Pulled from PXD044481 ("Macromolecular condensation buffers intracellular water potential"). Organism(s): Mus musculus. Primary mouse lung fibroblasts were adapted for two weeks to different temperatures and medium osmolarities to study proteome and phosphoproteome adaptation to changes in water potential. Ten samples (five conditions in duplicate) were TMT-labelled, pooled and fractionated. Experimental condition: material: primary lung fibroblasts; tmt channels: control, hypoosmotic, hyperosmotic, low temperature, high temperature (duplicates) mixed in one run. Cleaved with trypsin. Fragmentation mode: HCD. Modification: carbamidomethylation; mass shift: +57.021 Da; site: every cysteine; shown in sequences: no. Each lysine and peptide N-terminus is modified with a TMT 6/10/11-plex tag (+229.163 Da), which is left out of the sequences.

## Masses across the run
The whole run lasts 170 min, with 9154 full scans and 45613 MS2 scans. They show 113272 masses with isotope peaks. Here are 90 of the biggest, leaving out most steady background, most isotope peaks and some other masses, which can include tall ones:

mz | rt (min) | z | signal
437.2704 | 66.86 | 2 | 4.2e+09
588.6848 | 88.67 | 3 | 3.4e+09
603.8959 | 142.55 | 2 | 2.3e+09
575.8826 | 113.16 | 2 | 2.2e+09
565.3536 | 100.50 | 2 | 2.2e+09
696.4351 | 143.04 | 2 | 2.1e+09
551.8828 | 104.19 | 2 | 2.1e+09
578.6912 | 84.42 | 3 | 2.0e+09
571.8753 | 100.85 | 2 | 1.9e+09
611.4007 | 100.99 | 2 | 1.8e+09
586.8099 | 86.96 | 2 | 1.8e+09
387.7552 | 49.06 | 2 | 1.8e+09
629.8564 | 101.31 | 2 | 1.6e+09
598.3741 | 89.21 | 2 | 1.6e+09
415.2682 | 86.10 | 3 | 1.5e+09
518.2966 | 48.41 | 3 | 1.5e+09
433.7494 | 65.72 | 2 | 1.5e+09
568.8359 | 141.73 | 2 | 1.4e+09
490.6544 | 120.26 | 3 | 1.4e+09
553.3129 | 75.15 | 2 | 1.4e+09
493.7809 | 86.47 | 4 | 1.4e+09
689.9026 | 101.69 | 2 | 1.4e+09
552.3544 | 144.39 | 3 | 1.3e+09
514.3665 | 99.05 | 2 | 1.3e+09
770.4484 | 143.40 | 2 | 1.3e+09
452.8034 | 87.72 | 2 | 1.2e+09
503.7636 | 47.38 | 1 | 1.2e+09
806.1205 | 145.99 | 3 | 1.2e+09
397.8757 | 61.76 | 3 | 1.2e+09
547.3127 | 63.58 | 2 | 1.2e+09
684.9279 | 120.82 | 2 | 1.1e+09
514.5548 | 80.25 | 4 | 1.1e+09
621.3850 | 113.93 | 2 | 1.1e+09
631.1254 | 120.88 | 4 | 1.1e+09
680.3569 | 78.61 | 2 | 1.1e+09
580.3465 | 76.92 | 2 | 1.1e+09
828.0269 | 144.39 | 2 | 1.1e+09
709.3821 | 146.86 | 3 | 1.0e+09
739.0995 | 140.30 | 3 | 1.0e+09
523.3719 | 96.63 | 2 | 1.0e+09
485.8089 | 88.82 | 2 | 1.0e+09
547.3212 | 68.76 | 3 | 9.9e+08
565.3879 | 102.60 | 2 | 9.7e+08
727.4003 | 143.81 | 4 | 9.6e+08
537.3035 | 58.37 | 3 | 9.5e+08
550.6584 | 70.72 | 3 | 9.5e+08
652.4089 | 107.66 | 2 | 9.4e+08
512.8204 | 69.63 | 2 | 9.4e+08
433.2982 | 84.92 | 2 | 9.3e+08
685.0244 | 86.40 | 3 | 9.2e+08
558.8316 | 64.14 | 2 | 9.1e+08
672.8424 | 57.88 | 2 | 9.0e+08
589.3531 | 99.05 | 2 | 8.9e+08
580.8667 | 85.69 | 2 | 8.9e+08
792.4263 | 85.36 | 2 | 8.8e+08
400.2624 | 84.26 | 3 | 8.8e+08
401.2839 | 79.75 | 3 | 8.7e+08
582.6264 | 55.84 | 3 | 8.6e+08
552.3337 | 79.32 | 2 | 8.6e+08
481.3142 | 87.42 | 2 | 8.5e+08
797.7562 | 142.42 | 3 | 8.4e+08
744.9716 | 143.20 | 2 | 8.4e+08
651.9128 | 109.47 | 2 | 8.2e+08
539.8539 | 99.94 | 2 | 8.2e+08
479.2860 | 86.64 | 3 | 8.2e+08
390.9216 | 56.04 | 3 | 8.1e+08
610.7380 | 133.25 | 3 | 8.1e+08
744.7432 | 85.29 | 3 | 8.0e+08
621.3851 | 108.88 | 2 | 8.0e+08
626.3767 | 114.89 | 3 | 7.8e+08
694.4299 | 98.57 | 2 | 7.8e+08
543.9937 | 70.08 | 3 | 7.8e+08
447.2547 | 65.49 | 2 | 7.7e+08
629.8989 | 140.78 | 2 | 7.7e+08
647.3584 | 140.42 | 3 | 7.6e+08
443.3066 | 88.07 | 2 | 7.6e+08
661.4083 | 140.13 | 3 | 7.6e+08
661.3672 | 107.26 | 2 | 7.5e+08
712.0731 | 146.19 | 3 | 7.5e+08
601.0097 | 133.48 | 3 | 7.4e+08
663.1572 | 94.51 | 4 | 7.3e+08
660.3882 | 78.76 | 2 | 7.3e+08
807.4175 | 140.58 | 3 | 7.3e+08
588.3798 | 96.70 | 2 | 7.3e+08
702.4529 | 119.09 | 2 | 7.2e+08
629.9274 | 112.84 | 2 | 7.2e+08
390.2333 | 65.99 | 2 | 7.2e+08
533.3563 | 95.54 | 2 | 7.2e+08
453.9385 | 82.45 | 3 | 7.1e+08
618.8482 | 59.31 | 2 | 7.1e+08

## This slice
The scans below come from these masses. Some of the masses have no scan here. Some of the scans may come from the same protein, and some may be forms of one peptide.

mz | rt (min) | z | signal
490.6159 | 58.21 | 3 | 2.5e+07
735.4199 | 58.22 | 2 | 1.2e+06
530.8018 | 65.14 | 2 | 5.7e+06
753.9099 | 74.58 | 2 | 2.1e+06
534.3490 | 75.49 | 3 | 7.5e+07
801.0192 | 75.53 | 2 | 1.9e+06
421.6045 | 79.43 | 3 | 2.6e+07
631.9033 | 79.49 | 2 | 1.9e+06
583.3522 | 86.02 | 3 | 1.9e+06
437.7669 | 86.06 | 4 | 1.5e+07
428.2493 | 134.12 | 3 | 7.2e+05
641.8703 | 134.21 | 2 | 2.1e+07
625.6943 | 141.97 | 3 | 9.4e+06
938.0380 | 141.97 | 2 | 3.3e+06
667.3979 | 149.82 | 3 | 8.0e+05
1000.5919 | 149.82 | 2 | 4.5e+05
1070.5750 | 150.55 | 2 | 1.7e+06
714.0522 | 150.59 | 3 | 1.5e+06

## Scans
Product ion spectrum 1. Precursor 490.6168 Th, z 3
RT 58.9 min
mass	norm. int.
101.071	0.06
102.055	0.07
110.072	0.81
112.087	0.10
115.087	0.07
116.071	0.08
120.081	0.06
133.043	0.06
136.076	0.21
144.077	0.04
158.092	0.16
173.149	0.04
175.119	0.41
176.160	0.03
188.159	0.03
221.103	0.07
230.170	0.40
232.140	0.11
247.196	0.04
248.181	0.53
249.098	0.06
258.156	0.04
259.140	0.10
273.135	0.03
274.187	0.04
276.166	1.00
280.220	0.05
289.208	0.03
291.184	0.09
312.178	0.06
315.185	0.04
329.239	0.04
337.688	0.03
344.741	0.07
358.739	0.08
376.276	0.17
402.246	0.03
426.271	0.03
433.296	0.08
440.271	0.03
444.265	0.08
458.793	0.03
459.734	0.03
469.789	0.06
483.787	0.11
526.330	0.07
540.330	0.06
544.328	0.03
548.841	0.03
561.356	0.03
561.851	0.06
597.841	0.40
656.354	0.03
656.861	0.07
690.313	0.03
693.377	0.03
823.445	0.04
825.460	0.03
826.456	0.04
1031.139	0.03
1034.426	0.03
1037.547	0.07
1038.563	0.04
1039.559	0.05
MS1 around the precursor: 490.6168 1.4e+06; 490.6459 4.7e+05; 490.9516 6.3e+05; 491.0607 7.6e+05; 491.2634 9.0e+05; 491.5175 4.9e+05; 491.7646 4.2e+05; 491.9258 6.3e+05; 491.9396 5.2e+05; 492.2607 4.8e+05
Ranked matches:
* KEYSLDTR, confident
Source protein: Superkiller complex protein 8 (Skic8, Q9ERF3)
Fragment assignments: y1 at 175.12 | y2 at 276.17 | b2++ at 358.74 | b3++ at 440.27 | b4++ at 483.79 | b5++ at 540.33 | b6++ at 597.84 | y1-NH3 at 158.09 | y2-H2O at 258.16 | y2-NH3 at 259.14 | immonium E at 102.06 | immonium R-NH3 at 112.09 | immonium Y at 136.08 | whole tag at 230.17

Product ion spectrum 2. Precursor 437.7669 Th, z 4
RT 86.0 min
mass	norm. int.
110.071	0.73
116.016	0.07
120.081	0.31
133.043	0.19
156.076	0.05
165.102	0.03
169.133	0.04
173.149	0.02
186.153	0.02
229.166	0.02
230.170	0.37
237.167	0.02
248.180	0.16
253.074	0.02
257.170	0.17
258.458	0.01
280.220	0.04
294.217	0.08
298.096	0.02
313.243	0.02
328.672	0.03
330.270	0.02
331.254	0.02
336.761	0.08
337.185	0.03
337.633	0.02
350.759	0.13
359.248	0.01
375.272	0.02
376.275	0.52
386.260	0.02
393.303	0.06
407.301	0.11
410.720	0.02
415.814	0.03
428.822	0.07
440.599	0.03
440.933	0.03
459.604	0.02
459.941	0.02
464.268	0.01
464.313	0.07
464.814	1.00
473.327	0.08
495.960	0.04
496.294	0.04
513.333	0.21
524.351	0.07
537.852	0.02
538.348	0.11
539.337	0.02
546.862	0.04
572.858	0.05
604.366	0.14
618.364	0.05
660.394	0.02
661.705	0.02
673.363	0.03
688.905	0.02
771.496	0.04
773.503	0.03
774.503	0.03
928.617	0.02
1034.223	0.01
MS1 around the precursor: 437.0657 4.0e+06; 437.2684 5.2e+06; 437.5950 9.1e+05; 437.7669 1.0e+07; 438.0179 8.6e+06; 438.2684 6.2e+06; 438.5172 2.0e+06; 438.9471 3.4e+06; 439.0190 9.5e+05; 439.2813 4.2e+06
Ranked matches:
* KLIDFCHK, confident
Source protein: 1,5-anhydro-D-fructose reductase (Akr1e2, Q9DCT1)
Fragment assignments: y1 at 376.28 | y2 at 513.33 | y2++ at 257.17 | y3 at 673.36 | y3++ at 337.19 | y4++ at 410.72 | b1++ at 294.22 | b2++ at 350.76 | b3++ at 407.30 | b4 at 928.62 | b4++ at 464.81 | b5++ at 538.35 | b6++ at 618.36 | y1-NH3 at 359.25 | y3-NH3++ at 328.67 | internal CH at 298.10 | immonium H at 110.07 | immonium F at 120.08 | immonium C(cam) at 133.04 | whole tag at 230.17

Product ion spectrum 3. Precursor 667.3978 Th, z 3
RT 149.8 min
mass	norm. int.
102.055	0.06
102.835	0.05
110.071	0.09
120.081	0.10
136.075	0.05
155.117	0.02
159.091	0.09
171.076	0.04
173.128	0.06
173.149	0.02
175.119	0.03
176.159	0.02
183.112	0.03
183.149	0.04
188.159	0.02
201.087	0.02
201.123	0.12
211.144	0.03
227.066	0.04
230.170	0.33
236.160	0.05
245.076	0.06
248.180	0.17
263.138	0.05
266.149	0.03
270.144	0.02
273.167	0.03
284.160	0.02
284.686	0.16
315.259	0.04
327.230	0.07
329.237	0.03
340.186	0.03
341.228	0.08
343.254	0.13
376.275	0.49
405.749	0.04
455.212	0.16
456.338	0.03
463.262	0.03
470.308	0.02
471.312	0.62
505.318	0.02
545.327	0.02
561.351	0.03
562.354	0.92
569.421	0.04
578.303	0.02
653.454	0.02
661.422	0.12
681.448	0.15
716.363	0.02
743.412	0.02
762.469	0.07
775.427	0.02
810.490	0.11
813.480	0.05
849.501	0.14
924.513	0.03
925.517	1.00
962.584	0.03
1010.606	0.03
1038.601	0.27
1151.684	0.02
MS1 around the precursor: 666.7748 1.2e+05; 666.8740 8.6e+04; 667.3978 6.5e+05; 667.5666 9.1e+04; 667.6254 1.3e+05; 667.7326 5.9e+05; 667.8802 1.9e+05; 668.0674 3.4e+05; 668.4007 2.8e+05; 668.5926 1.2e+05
Ranked matches:
* IQPLEDIISTVWK, confident
Source protein: Transcriptional regulator ATRX (Atrx, Q61687)
Fragment assignments: y1 at 376.28 | y2 at 562.35 | y3 at 661.42 | y4 at 762.47 | y5 at 849.50 | y6 at 962.58 | b1 at 343.25 | b2 at 471.31 | b4 at 681.45 | b5 at 810.49 | b6 at 925.52 | b7 at 1038.60 | b8 at 1151.68 | y2-NH3 at 545.33 | y2-NH3++ at 273.17 | a1 at 315.26 | a4 at 653.45 | a7 at 1010.61 | internal IS-CO at 173.13 | internal IS-H2O at 183.11 | internal PL-CO at 183.15 | internal IS at 201.12 | internal PL at 211.14 | internal ED-H2O at 227.07 | internal ED at 245.08 | internal PLE at 340.19 | internal PLED at 455.21 | immonium E at 102.06 | immonium W at 159.09 | whole tag at 230.17

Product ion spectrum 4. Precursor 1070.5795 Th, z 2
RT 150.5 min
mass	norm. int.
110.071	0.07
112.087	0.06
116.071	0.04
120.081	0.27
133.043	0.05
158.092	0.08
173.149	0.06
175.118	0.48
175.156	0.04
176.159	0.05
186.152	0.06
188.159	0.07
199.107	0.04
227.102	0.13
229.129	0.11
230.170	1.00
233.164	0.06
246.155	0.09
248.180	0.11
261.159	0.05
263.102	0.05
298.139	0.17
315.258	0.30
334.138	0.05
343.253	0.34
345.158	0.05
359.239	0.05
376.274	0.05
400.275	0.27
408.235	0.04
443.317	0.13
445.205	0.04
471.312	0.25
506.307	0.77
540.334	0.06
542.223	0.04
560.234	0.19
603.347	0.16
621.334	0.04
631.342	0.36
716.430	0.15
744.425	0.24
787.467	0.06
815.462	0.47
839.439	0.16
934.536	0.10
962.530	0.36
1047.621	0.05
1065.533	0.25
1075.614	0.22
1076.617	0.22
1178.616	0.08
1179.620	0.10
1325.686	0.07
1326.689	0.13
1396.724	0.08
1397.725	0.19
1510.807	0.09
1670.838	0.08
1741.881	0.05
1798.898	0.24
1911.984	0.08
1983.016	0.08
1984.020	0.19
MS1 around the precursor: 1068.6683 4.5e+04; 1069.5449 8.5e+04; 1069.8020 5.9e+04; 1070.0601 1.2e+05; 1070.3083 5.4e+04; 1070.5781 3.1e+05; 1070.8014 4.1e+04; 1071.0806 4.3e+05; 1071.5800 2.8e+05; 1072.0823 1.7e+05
Ranked matches:
* LGACLAFLPEAFDFIAR, confident
Source protein: Deaminated glutathione amidase (Nit1, Q8VDK1)
Fragment assignments: y1 at 175.12 | y2 at 246.16 | y3 at 359.24 | y4 at 506.31 | y5 at 621.33 | y7 at 839.44 | y9 at 1065.53 | y10 at 1178.62 | y11 at 1325.69 | y12 at 1396.72 | b1 at 343.25 | b2 at 400.28 | b3 at 471.31 | b4 at 631.34 | b5 at 744.43 | b6 at 815.46 | b7 at 962.53 | b8 at 1075.61 | y1-NH3 at 158.09 | y2-NH3 at 229.13 | a1 at 315.26 | a3 at 443.32 | a4 at 603.35 | a5 at 716.43 | a6 at 787.47 | a7 at 934.54 | a8 at 1047.62 | internal PE-CO at 199.11 | internal PE at 227.10 | internal FL-CO at 233.16 | internal FL at 261.16 | internal FD at 263.10 | internal PEA at 298.14 | internal AFD at 334.14 | internal ACL at 345.16 | internal PEAF at 445.21 | internal PEAFD at 560.23 | immonium R-NH3 at 112.09 | immonium F at 120.08 | immonium C(cam) at 133.04 | whole tag at 230.17 | b8 iso1 at 1076.62 | y10 iso1 at 1179.62

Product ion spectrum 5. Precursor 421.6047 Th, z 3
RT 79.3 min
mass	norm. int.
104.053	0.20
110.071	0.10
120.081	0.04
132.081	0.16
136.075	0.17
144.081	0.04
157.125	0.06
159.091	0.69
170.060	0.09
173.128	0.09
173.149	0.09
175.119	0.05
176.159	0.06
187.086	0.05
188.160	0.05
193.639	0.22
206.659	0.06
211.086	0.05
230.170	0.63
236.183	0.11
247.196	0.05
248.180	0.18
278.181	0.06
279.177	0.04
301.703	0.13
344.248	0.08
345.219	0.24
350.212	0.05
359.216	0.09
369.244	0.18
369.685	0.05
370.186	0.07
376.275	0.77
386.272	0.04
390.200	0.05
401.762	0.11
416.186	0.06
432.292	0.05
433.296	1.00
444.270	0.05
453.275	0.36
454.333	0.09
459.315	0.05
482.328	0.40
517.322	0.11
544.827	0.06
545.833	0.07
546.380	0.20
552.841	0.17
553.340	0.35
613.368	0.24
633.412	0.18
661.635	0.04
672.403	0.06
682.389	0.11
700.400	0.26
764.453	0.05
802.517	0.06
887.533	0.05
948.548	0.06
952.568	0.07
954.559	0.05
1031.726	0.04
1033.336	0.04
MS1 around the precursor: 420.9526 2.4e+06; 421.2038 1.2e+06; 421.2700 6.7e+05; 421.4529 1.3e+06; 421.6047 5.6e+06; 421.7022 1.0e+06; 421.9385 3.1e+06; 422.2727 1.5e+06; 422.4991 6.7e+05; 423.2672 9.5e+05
Ranked matches:
* RLMSLGK, confident
Source protein: Sarcosine dehydrogenase, mitochondrial (Sardh, Q99LB7)
Fragment assignments: y1 at 376.28 | y2 at 433.30 | y3 at 546.38 | y4 at 633.41 | y5 at 764.45 | b1 at 386.27 | b1++ at 193.64 | b4++ at 359.22 | b6 at 887.53 | b6++ at 444.27 | b2-NH3 at 482.33 | b3-NH3 at 613.37 | b4-NH3 at 700.40 | b4-H2O++ at 350.21 | immonium M at 104.05 | whole tag at 230.17

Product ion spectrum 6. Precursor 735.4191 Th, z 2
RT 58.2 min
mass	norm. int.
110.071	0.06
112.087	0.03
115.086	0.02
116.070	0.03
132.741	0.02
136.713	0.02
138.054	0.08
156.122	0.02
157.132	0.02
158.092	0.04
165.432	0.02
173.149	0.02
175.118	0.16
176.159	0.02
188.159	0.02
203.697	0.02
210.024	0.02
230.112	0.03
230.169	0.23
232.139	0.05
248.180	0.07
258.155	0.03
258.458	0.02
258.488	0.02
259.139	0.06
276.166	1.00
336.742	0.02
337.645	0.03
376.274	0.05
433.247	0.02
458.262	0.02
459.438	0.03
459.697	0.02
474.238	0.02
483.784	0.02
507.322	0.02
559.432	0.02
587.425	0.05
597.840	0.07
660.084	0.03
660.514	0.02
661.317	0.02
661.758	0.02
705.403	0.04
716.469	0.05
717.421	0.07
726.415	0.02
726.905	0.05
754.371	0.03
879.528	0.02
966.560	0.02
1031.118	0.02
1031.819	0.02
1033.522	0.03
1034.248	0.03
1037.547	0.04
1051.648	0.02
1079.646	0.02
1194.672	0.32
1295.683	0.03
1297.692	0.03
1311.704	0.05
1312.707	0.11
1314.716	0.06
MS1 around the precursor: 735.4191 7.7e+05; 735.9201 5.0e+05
The same neutral mass as scan 1, in a different charge state. Shared peaks include that scan's b4++, b6++, y1 and y2.
Ranked matches:
* KEYSLDTR, confident
Source protein: Superkiller complex protein 8 (Skic8, Q9ERF3)
Fragment assignments: y1 at 175.12 | y2 at 276.17 | y6 at 754.37 | b1 at 587.43 | b2 at 716.47 | b3 at 879.53 | b4 at 966.56 | b4++ at 483.78 | b5 at 1079.65 | b6 at 1194.67 | b6++ at 597.84 | y1-NH3 at 158.09 | y2-H2O at 258.16 | y2-NH3 at 259.14 | a1 at 559.43 | a5 at 1051.65 | prec-H2O++ at 726.42 | prec-NH3++ at 726.91 | immonium R-NH3 at 112.09 | whole tag at 230.17

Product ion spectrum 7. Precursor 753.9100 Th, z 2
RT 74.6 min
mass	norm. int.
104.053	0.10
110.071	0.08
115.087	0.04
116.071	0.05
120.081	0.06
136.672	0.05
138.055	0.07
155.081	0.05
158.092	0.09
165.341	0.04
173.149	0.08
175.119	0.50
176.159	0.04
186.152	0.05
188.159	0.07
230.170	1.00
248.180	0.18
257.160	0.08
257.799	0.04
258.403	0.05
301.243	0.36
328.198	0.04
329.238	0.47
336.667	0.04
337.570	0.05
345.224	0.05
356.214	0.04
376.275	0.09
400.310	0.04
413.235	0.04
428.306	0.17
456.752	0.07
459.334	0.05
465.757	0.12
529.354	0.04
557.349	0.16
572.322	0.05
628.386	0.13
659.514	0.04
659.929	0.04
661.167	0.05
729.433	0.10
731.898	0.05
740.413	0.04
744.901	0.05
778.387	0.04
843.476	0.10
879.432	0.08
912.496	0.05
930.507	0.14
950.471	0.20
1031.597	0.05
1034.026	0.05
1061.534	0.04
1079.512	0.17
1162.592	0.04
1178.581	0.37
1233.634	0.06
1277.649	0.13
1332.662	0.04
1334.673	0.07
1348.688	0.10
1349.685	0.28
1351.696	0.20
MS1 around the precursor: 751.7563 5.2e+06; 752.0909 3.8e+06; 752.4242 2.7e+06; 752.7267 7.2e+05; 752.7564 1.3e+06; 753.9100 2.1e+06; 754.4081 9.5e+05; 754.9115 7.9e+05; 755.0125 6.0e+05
Ranked matches:
* VVEATNSMTAVR, confident
Source protein: Transcriptional regulator ATRX (Atrx, Q61687)
Fragment assignments: y1 at 175.12 | y3 at 345.22 | y7 at 778.39 | y8 at 879.43 | y9 at 950.47 | y10 at 1079.51 | y11 at 1178.58 | b1 at 329.24 | b2 at 428.31 | b3 at 557.35 | b4 at 628.39 | b5 at 729.43 | b6 at 843.48 | b7 at 930.51 | b9 at 1162.59 | b10 at 1233.63 | y1-NH3 at 158.09 | y2-NH3 at 257.16 | y3-NH3 at 328.20 | b7-H2O at 912.50 | a1 at 301.24 | a2 at 400.31 | a3 at 529.35 | prec-H2O++ at 744.90 | immonium M at 104.05 | whole tag at 230.17

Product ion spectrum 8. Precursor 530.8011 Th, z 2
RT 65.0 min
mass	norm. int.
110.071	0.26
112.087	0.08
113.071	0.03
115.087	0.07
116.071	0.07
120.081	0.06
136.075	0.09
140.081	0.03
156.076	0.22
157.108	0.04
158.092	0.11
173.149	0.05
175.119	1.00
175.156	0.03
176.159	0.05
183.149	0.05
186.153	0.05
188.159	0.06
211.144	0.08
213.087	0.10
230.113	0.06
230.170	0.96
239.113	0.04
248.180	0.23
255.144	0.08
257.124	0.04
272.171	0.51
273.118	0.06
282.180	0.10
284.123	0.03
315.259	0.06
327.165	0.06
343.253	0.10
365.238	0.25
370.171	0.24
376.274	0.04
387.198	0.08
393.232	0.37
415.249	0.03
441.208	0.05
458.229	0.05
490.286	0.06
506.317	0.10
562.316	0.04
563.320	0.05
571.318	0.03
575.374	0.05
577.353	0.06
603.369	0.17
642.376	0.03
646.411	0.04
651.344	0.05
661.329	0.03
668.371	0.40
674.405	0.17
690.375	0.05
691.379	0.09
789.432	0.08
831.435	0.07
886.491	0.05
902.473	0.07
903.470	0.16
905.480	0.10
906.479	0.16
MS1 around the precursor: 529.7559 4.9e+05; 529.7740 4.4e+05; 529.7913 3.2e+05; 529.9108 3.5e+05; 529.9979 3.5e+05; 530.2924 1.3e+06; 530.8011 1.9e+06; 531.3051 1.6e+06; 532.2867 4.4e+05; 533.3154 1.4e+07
Ranked matches:
* YPLAPDR, leaning
Source protein: Interferon regulatory factor 2-binding protein 2 (Irf2bp2, E9Q1P8), if the peptide is right
Fragment assignments: y1 at 175.12 | y3 at 387.20 | y4 at 458.23 | y5 at 571.32 | y6 at 668.37 | b1 at 393.23 | b2 at 490.29 | b3 at 603.37 | b4 at 674.41 | b6 at 886.49 | y1-H2O at 157.11 | y1-NH3 at 158.09 | y2-NH3 at 273.12 | y3-NH3 at 370.17 | y4-NH3 at 441.21 | y6-NH3 at 651.34 | a1 at 365.24 | a3 at 575.37 | a4 at 646.41 | internal PL-CO at 183.15 | internal PL at 211.14 | internal PD at 213.09 | internal PLA at 282.18 | internal APD at 284.12 | immonium R-NH3 at 112.09 | immonium Y at 136.08 | whole tag at 230.17

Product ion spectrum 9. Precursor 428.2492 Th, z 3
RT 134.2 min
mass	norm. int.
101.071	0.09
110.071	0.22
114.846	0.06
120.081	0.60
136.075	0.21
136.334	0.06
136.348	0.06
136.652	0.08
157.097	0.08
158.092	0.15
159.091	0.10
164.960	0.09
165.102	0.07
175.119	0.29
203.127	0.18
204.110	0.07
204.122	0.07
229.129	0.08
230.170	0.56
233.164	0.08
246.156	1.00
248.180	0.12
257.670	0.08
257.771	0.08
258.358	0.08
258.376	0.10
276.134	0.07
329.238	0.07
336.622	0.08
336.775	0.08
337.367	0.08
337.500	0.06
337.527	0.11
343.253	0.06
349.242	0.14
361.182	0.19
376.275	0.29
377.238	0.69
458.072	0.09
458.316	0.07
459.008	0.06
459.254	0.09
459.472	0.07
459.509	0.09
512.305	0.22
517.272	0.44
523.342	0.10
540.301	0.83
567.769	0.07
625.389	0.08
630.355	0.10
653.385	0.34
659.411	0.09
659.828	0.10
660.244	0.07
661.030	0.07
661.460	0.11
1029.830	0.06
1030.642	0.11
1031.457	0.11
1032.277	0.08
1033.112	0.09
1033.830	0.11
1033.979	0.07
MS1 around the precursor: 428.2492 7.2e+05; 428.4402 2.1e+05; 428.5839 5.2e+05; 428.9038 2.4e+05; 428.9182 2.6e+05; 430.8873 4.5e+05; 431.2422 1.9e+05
Ranked matches:
* FYLLGVDAR, confident
Source protein: Sarcosine dehydrogenase, mitochondrial (Sardh, Q99LB7)
Fragment assignments: y1 at 175.12 | y2 at 246.16 | y3 at 361.18 | y5 at 517.27 | y6 at 630.36 | b1 at 377.24 | b2 at 540.30 | b3 at 653.39 | y1-NH3 at 158.09 | y2-NH3 at 229.13 | a1 at 349.24 | a2 at 512.31 | a3 at 625.39 | internal GV at 157.10 | immonium F at 120.08 | immonium Y at 136.08 | whole tag at 230.17

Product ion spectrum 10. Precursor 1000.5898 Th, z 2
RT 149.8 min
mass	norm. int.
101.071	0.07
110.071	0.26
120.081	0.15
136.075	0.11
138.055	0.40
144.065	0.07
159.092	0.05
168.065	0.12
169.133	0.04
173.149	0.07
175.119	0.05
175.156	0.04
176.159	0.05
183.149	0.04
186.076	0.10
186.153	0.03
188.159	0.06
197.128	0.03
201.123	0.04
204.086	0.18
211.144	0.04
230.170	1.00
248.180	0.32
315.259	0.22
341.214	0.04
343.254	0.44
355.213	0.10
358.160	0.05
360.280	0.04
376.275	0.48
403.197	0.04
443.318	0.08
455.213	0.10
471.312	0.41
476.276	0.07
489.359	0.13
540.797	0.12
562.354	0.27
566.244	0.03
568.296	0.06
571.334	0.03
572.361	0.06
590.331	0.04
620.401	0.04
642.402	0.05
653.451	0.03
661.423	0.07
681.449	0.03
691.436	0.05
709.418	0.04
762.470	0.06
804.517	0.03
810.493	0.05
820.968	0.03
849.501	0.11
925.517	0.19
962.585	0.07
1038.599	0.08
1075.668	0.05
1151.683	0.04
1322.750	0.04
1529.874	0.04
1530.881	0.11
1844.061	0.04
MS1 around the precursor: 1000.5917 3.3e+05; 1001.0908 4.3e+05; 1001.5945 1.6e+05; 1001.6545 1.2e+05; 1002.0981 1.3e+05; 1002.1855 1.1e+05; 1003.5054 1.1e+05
Same neutral mass as scan 3, at another charge and at about the same time. The peaks in common include that scan's b7, b8, y1, y2, y3, y4, y5 and y6.
Ranked matches:
* IQPLEDIISTVWK, confident
Source protein: Transcriptional regulator ATRX (Atrx, Q61687)
Fragment assignments: y1 at 376.28 | y2 at 562.35 | y3 at 661.42 | y4 at 762.47 | y5 at 849.50 | y6 at 962.59 | y7 at 1075.67 | y11 at 1529.87 | b1 at 343.25 | b2 at 471.31 | b4 at 681.45 | b5 at 810.49 | b6 at 925.52 | b7 at 1038.60 | b8 at 1151.68 | a1 at 315.26 | a2 at 443.32 | a4 at 653.45 | internal LED at 358.16 | internal PLED at 455.21 | internal PLEDI at 568.30 | immonium Q at 101.07 | immonium W at 159.09 | whole tag at 230.17

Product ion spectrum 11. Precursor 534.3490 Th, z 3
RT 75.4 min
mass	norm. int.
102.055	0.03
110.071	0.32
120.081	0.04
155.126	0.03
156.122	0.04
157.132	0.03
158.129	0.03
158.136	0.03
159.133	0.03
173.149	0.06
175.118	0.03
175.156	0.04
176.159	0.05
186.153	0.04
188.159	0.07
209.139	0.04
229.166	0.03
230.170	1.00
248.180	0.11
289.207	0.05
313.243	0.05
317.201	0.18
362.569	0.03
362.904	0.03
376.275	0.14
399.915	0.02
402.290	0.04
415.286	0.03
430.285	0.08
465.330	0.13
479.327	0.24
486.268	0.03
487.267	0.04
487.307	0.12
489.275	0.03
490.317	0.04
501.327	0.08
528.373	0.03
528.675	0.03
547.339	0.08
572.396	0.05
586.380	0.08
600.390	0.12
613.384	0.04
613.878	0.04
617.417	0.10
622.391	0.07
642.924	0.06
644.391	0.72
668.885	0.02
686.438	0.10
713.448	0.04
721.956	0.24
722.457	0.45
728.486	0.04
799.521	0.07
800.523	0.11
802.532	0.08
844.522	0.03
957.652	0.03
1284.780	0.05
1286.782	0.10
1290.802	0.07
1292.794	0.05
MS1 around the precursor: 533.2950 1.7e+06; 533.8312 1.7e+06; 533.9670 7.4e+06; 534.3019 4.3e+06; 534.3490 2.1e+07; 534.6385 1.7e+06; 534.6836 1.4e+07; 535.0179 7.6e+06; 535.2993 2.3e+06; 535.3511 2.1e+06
Ranked matches:
* SLGLKPGNK, confident
Source protein: Eukaryotic translation elongation factor 1 epsilon-1 (Eef1e1, Q9D1M4)
Fragment assignments: y1 at 376.28 | y2 at 490.32 | y3 at 547.34 | y4 at 644.39 | y5++ at 501.33 | y7++ at 586.38 | y8++ at 642.92 | b1 at 317.20 | b2 at 430.29 | b3 at 487.31 | b4 at 600.39 | b5 at 957.65 | b5++ at 479.33 | b8++ at 613.38 | a1 at 289.21 | a2 at 402.29 | a4 at 572.40 | prec-NH3+++ at 528.68 | internal GLK at 528.37 | whole tag at 230.17

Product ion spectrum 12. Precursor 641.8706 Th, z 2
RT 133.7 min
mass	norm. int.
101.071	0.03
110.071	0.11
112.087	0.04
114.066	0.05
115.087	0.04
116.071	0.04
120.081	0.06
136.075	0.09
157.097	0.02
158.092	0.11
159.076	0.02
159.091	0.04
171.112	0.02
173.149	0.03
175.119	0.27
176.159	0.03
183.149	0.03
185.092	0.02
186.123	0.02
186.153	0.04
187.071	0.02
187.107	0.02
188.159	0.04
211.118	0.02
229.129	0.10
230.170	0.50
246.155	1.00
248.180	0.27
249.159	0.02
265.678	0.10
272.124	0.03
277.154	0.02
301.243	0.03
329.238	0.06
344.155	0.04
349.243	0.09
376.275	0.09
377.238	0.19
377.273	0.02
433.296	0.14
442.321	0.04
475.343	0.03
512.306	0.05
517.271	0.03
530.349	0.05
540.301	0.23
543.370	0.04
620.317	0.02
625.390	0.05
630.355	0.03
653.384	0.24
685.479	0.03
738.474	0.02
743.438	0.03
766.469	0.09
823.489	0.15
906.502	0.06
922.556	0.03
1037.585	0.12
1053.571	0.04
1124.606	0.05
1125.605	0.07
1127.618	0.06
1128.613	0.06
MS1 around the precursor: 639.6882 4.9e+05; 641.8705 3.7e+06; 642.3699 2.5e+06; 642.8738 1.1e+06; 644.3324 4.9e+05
Same neutral mass as scan 9, at another charge. The peaks in common include scan 9's b1, b2, b3, y1, y2, y5 and y6.
Ranked matches:
* FYLLGVDAR, confident
Source protein: Sarcosine dehydrogenase, mitochondrial (Sardh, Q99LB7)
Fragment assignments: y1 at 175.12 | y2 at 246.16 | y5 at 517.27 | y6 at 630.36 | y7 at 743.44 | y8 at 906.50 | b1 at 377.24 | b2 at 540.30 | b3 at 653.38 | b4 at 766.47 | b5 at 823.49 | b6 at 922.56 | b7 at 1037.59 | y1-NH3 at 158.09 | y2-NH3 at 229.13 | y3-NH3 at 344.16 | a1 at 349.24 | a2 at 512.31 | a3 at 625.39 | a4 at 738.47 | internal GV at 157.10 | internal DA-CO at 159.08 | internal LG at 171.11 | internal DA at 187.07 | internal YL-CO at 249.16 | internal GVD at 272.12 | internal YL at 277.15 | immonium R-NH3 at 112.09 | immonium F at 120.08 | immonium Y at 136.08 | whole tag at 230.17

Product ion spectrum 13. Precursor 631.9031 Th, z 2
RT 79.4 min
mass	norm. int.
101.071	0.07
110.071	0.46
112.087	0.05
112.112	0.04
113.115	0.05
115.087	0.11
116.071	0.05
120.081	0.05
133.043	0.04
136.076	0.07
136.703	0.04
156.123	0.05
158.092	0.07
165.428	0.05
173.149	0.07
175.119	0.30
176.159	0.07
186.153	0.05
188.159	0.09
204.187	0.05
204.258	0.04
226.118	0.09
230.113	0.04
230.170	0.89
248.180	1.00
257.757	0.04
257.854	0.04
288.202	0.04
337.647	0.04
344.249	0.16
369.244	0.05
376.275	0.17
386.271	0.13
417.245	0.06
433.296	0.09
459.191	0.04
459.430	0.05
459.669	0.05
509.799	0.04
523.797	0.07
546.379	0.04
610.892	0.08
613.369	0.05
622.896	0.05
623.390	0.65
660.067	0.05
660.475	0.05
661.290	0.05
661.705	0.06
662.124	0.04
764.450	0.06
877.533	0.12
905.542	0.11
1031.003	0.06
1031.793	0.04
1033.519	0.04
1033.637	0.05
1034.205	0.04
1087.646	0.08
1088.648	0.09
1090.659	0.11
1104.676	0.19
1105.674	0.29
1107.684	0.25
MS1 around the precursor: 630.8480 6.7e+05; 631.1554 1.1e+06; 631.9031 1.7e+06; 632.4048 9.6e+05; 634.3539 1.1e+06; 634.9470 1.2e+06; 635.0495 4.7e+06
Same neutral mass as scan 5, in a different charge state and at about the same time. Recurring here: scan 5's b1, y1, y2, y3 and y5.
Ranked matches:
* RLMSLGK, fairly confident
Source protein: Sarcosine dehydrogenase, mitochondrial (Sardh, Q99LB7)
Fragment assignments: y1 at 376.28 | y2 at 433.30 | y3 at 546.38 | y5 at 764.45 | y6 at 877.53 | b1 at 386.27 | b3-NH3 at 613.37 | prec-H2O++ at 622.90 | prec-NH3++ at 623.39 | immonium R-NH3 at 112.09 | whole tag at 230.17

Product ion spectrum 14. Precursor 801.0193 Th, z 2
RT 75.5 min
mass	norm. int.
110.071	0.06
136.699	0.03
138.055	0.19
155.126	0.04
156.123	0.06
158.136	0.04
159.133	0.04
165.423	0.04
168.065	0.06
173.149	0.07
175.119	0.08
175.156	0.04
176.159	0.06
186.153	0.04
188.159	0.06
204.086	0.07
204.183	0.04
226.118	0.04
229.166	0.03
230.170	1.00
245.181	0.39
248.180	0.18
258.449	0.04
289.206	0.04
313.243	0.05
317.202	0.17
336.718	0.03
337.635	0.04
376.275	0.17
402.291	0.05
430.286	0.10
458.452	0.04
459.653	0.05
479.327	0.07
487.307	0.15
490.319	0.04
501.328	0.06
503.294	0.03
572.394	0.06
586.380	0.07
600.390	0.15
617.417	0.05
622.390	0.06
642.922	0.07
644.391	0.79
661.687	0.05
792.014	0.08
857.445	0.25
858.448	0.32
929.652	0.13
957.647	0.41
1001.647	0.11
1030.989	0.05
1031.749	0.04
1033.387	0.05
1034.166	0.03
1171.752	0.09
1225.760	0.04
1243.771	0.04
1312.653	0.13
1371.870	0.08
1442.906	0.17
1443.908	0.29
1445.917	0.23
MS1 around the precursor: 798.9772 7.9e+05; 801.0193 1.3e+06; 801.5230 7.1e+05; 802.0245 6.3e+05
The same neutral mass as scan 11, at another charge and at about the same time. The peaks in common include scan 11's b5, b5++, y1, y2, y4, y5++, y7++ and y8++.
Ranked matches:
* SLGLKPGNK, confident
Source protein: Eukaryotic translation elongation factor 1 epsilon-1 (Eef1e1, Q9D1M4)
Fragment assignments: y1 at 376.28 | y2 at 490.32 | y4 at 644.39 | y5 at 1001.65 | y5++ at 501.33 | y7 at 1171.75 | y7++ at 586.38 | y8++ at 642.92 | b1 at 317.20 | b2 at 430.29 | b3 at 487.31 | b4 at 600.39 | b5 at 957.65 | b5++ at 479.33 | b8 at 1225.76 | a1 at 289.21 | a2 at 402.29 | a4 at 572.39 | a5 at 929.65 | prec-H2O++ at 792.01 | whole tag at 230.17

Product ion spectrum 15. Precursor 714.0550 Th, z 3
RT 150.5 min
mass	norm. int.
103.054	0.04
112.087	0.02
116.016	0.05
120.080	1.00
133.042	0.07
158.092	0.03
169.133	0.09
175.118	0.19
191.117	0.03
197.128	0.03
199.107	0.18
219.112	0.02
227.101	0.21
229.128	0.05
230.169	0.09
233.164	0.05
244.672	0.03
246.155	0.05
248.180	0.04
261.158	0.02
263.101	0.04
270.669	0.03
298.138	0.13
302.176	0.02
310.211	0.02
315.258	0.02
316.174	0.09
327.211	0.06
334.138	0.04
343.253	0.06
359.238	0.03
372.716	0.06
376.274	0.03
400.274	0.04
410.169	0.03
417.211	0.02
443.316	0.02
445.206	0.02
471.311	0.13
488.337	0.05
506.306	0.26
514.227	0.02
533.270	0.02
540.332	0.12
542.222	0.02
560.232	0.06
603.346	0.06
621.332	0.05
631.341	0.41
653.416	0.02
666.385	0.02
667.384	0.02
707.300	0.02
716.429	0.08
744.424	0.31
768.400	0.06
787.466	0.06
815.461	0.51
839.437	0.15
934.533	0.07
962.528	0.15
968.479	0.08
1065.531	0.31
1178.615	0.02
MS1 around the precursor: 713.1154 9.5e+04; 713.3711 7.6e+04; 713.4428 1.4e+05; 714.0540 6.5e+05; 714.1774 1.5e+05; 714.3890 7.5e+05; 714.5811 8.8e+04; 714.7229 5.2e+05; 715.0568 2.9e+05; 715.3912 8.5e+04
The same neutral mass as scan 4, at another charge and at about the same time. Shared peaks include that scan's y1, y2, y3, y4, y5, y7, y9 and y10.
Ranked matches:
* LGACLAFLPEAFDFIAR, confident
Source protein: Deaminated glutathione amidase (Nit1, Q8VDK1)
Fragment assignments: y1 at 175.12 | y2 at 246.16 | y3 at 359.24 | y4 at 506.31 | y5 at 621.33 | y6 at 768.40 | y7 at 839.44 | y8 at 968.48 | y9 at 1065.53 | y9++ at 533.27 | y10 at 1178.62 | b1 at 343.25 | b2 at 400.27 | b3 at 471.31 | b4 at 631.34 | b5 at 744.42 | b6 at 815.46 | b7 at 962.53 | y1-NH3 at 158.09 | y2-NH3 at 229.13 | a1 at 315.26 | a3 at 443.32 | a4 at 603.35 | a5 at 716.43 | a6 at 787.47 | a7 at 934.53 | internal AF-CO at 191.12 | internal PE-CO at 199.11 | internal AF at 219.11 | internal PE at 227.10 | internal FL-CO at 233.16 | internal FL at 261.16 | internal FD at 263.10 | internal PEA at 298.14 | internal AFD at 334.14 | internal FDF at 410.17 | internal PEAF at 445.21 | internal PEAFD at 560.23 | internal PEAFDF at 707.30 | immonium R-NH3 at 112.09 | immonium F at 120.08 | immonium C(cam) at 133.04 | whole tag at 230.17

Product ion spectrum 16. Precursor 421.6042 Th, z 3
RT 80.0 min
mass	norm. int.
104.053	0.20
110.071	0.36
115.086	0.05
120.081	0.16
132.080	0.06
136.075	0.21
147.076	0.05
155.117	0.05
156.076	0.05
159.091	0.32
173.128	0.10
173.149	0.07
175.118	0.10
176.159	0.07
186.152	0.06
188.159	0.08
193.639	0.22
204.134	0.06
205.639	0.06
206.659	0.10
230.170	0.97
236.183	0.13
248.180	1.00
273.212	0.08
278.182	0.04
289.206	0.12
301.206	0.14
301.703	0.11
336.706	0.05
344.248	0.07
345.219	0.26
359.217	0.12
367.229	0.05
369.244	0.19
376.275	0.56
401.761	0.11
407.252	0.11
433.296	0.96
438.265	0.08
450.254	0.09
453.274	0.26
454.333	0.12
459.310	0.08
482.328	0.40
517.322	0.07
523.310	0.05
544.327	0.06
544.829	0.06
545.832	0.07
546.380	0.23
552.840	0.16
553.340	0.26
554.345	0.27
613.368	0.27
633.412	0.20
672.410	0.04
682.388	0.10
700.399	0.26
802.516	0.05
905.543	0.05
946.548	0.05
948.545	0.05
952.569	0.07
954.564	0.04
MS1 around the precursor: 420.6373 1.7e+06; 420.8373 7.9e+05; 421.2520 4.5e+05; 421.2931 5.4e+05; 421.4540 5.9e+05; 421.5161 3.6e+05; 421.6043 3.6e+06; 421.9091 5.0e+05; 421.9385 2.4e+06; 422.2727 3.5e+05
The same neutral mass as scan 13, in a different charge state. Recurring here: scan 13's y1, y2 and y3.
Ranked matches:
* RLMSLGK, confident
Source protein: Sarcosine dehydrogenase, mitochondrial (Sardh, Q99LB7)
Fragment assignments: y1 at 376.28 | y2 at 433.30 | y3 at 546.38 | y4 at 633.41 | b1++ at 193.64 | b4++ at 359.22 | b2-NH3 at 482.33 | b3-NH3 at 613.37 | b4-NH3 at 700.40 | immonium M at 104.05 | whole tag at 230.17

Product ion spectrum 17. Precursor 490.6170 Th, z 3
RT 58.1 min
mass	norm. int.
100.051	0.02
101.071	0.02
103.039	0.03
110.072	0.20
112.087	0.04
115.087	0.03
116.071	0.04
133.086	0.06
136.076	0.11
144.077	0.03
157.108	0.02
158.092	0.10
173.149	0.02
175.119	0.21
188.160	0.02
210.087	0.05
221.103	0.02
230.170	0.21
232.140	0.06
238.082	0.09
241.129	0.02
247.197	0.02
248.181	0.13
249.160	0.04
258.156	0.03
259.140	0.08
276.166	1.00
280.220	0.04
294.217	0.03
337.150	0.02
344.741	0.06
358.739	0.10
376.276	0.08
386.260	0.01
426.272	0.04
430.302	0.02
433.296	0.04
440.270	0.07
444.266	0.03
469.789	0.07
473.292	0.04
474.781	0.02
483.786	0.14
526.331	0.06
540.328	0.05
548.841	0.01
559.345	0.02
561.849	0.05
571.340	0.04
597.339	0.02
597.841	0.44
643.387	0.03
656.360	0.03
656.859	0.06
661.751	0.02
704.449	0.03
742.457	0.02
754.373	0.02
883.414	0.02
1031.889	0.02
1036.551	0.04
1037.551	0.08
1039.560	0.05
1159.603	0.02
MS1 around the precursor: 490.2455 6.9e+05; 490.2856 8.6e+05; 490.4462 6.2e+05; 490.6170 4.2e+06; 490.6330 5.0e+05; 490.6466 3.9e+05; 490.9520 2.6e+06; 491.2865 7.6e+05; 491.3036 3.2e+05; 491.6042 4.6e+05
The same precursor as scan 1. Recurring here: that scan's b2++, b3++, b4++, b5++, b6++, y1 and y2.
Ranked matches:
* KEYSLDTR, confident
Source protein: Superkiller complex protein 8 (Skic8, Q9ERF3)
Fragment assignments: y1 at 175.12 | y2 at 276.17 | y6 at 754.37 | y7 at 883.41 | b1++ at 294.22 | b2++ at 358.74 | b3++ at 440.27 | b4++ at 483.79 | b5++ at 540.33 | b6++ at 597.84 | y1-H2O at 157.11 | y1-NH3 at 158.09 | y2-H2O at 258.16 | y2-NH3 at 259.14 | b4-H2O++ at 474.78 | immonium R-NH3 at 112.09 | immonium Y at 136.08 | whole tag at 230.17

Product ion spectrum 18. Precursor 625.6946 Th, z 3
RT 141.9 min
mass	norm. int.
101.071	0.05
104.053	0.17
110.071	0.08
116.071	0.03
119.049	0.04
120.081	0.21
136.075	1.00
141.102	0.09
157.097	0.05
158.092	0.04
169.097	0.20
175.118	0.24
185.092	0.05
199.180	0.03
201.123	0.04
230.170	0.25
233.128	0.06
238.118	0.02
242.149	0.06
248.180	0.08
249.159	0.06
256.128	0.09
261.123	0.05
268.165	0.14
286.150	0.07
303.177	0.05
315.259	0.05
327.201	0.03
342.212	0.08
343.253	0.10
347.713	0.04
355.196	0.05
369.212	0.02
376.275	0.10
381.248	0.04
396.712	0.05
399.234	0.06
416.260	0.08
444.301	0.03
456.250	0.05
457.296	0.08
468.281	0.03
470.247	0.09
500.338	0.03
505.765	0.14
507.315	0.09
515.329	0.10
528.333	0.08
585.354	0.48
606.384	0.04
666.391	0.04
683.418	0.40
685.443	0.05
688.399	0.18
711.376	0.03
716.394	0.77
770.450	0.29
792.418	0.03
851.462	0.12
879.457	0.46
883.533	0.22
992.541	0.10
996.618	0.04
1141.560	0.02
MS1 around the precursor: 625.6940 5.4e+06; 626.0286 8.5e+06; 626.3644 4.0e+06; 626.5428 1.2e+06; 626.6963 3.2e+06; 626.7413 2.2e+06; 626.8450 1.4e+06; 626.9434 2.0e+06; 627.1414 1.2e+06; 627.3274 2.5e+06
Ranked matches:
* INAGMYILSPAVLQR, confident
Source protein: Mannose-1-phosphate guanylyltransferase catalytic subunit beta (Gmppb, Q8BTZ7)
Fragment assignments: y1 at 175.12 | y2 at 303.18 | y3 at 416.26 | y4 at 515.33 | y6 at 683.42 | y6++ at 342.21 | y7 at 770.45 | y8 at 883.53 | y9 at 996.62 | b1 at 343.25 | b2 at 457.30 | b3 at 528.33 | b4 at 585.35 | b5 at 716.39 | b6 at 879.46 | b7 at 992.54 | y1-NH3 at 158.09 | y2-NH3 at 286.15 | y3-NH3 at 399.23 | y6-NH3 at 666.39 | a1 at 315.26 | a3 at 500.34 | a5 at 688.40 | a6 at 851.46 | internal PA-CO at 141.10 | internal SP-CO at 157.10 | internal PA at 169.10 | internal SP at 185.09 | internal LS at 201.12 | internal SPA-H2O at 238.12 | internal LQ at 242.15 | internal SPA at 256.13 | internal PAV at 268.17 | internal SPAV at 355.20 | internal LSPA at 369.21 | internal PAVL at 381.25 | immonium Q at 101.07 | immonium M at 104.05 | immonium Y at 136.08 | whole tag at 230.17

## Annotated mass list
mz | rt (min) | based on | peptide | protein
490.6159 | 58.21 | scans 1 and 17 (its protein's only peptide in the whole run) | KEYSLDTR | Skic8 (rests on one peptide)
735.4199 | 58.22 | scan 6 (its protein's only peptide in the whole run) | KEYSLDTR | Skic8 (rests on one peptide)
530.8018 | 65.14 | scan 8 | YPLAPDR (uncertain) | Irf2bp2, if the peptide is right
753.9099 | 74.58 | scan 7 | VVEATNSMTAVR | Atrx
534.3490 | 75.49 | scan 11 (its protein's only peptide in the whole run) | SLGLKPGNK | Eef1e1 (rests on one peptide)
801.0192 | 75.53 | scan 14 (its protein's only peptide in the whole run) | SLGLKPGNK | Eef1e1 (rests on one peptide)
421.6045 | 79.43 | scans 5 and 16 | RLMSLGK | Sardh
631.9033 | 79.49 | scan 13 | RLMSLGK | Sardh
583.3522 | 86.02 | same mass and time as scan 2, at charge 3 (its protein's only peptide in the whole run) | KLIDFCHK | Akr1e2 (rests on one peptide)
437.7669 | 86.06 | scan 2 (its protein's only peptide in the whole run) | KLIDFCHK | Akr1e2 (rests on one peptide)
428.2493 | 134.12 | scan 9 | FYLLGVDAR | Sardh
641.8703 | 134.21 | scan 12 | FYLLGVDAR | Sardh
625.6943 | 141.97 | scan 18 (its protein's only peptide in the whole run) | INAGMYILSPAVLQR | Gmppb (rests on one peptide)
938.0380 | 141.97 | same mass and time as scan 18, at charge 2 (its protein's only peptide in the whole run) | INAGMYILSPAVLQR | Gmppb (rests on one peptide)
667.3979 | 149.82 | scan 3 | IQPLEDIISTVWK | Atrx
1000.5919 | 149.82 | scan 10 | IQPLEDIISTVWK | Atrx
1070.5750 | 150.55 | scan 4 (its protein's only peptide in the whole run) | LGACLAFLPEAFDFIAR | Nit1 (rests on one peptide)
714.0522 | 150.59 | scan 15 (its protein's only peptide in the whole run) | LGACLAFLPEAFDFIAR | Nit1 (rests on one peptide)

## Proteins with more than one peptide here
- Scans 3, 7 and 10: 2 peptides of Transcriptional regulator ATRX (Atrx, Q61687). These scans cover residues 2318-2342 of its 2476 residues.
- Scans 5, 9, 12, 13 and 16: 2 peptides of Sarcosine dehydrogenase, mitochondrial (Sardh, Q99LB7). These scans cover residues 168-174 and 580-588 of its 919 residues.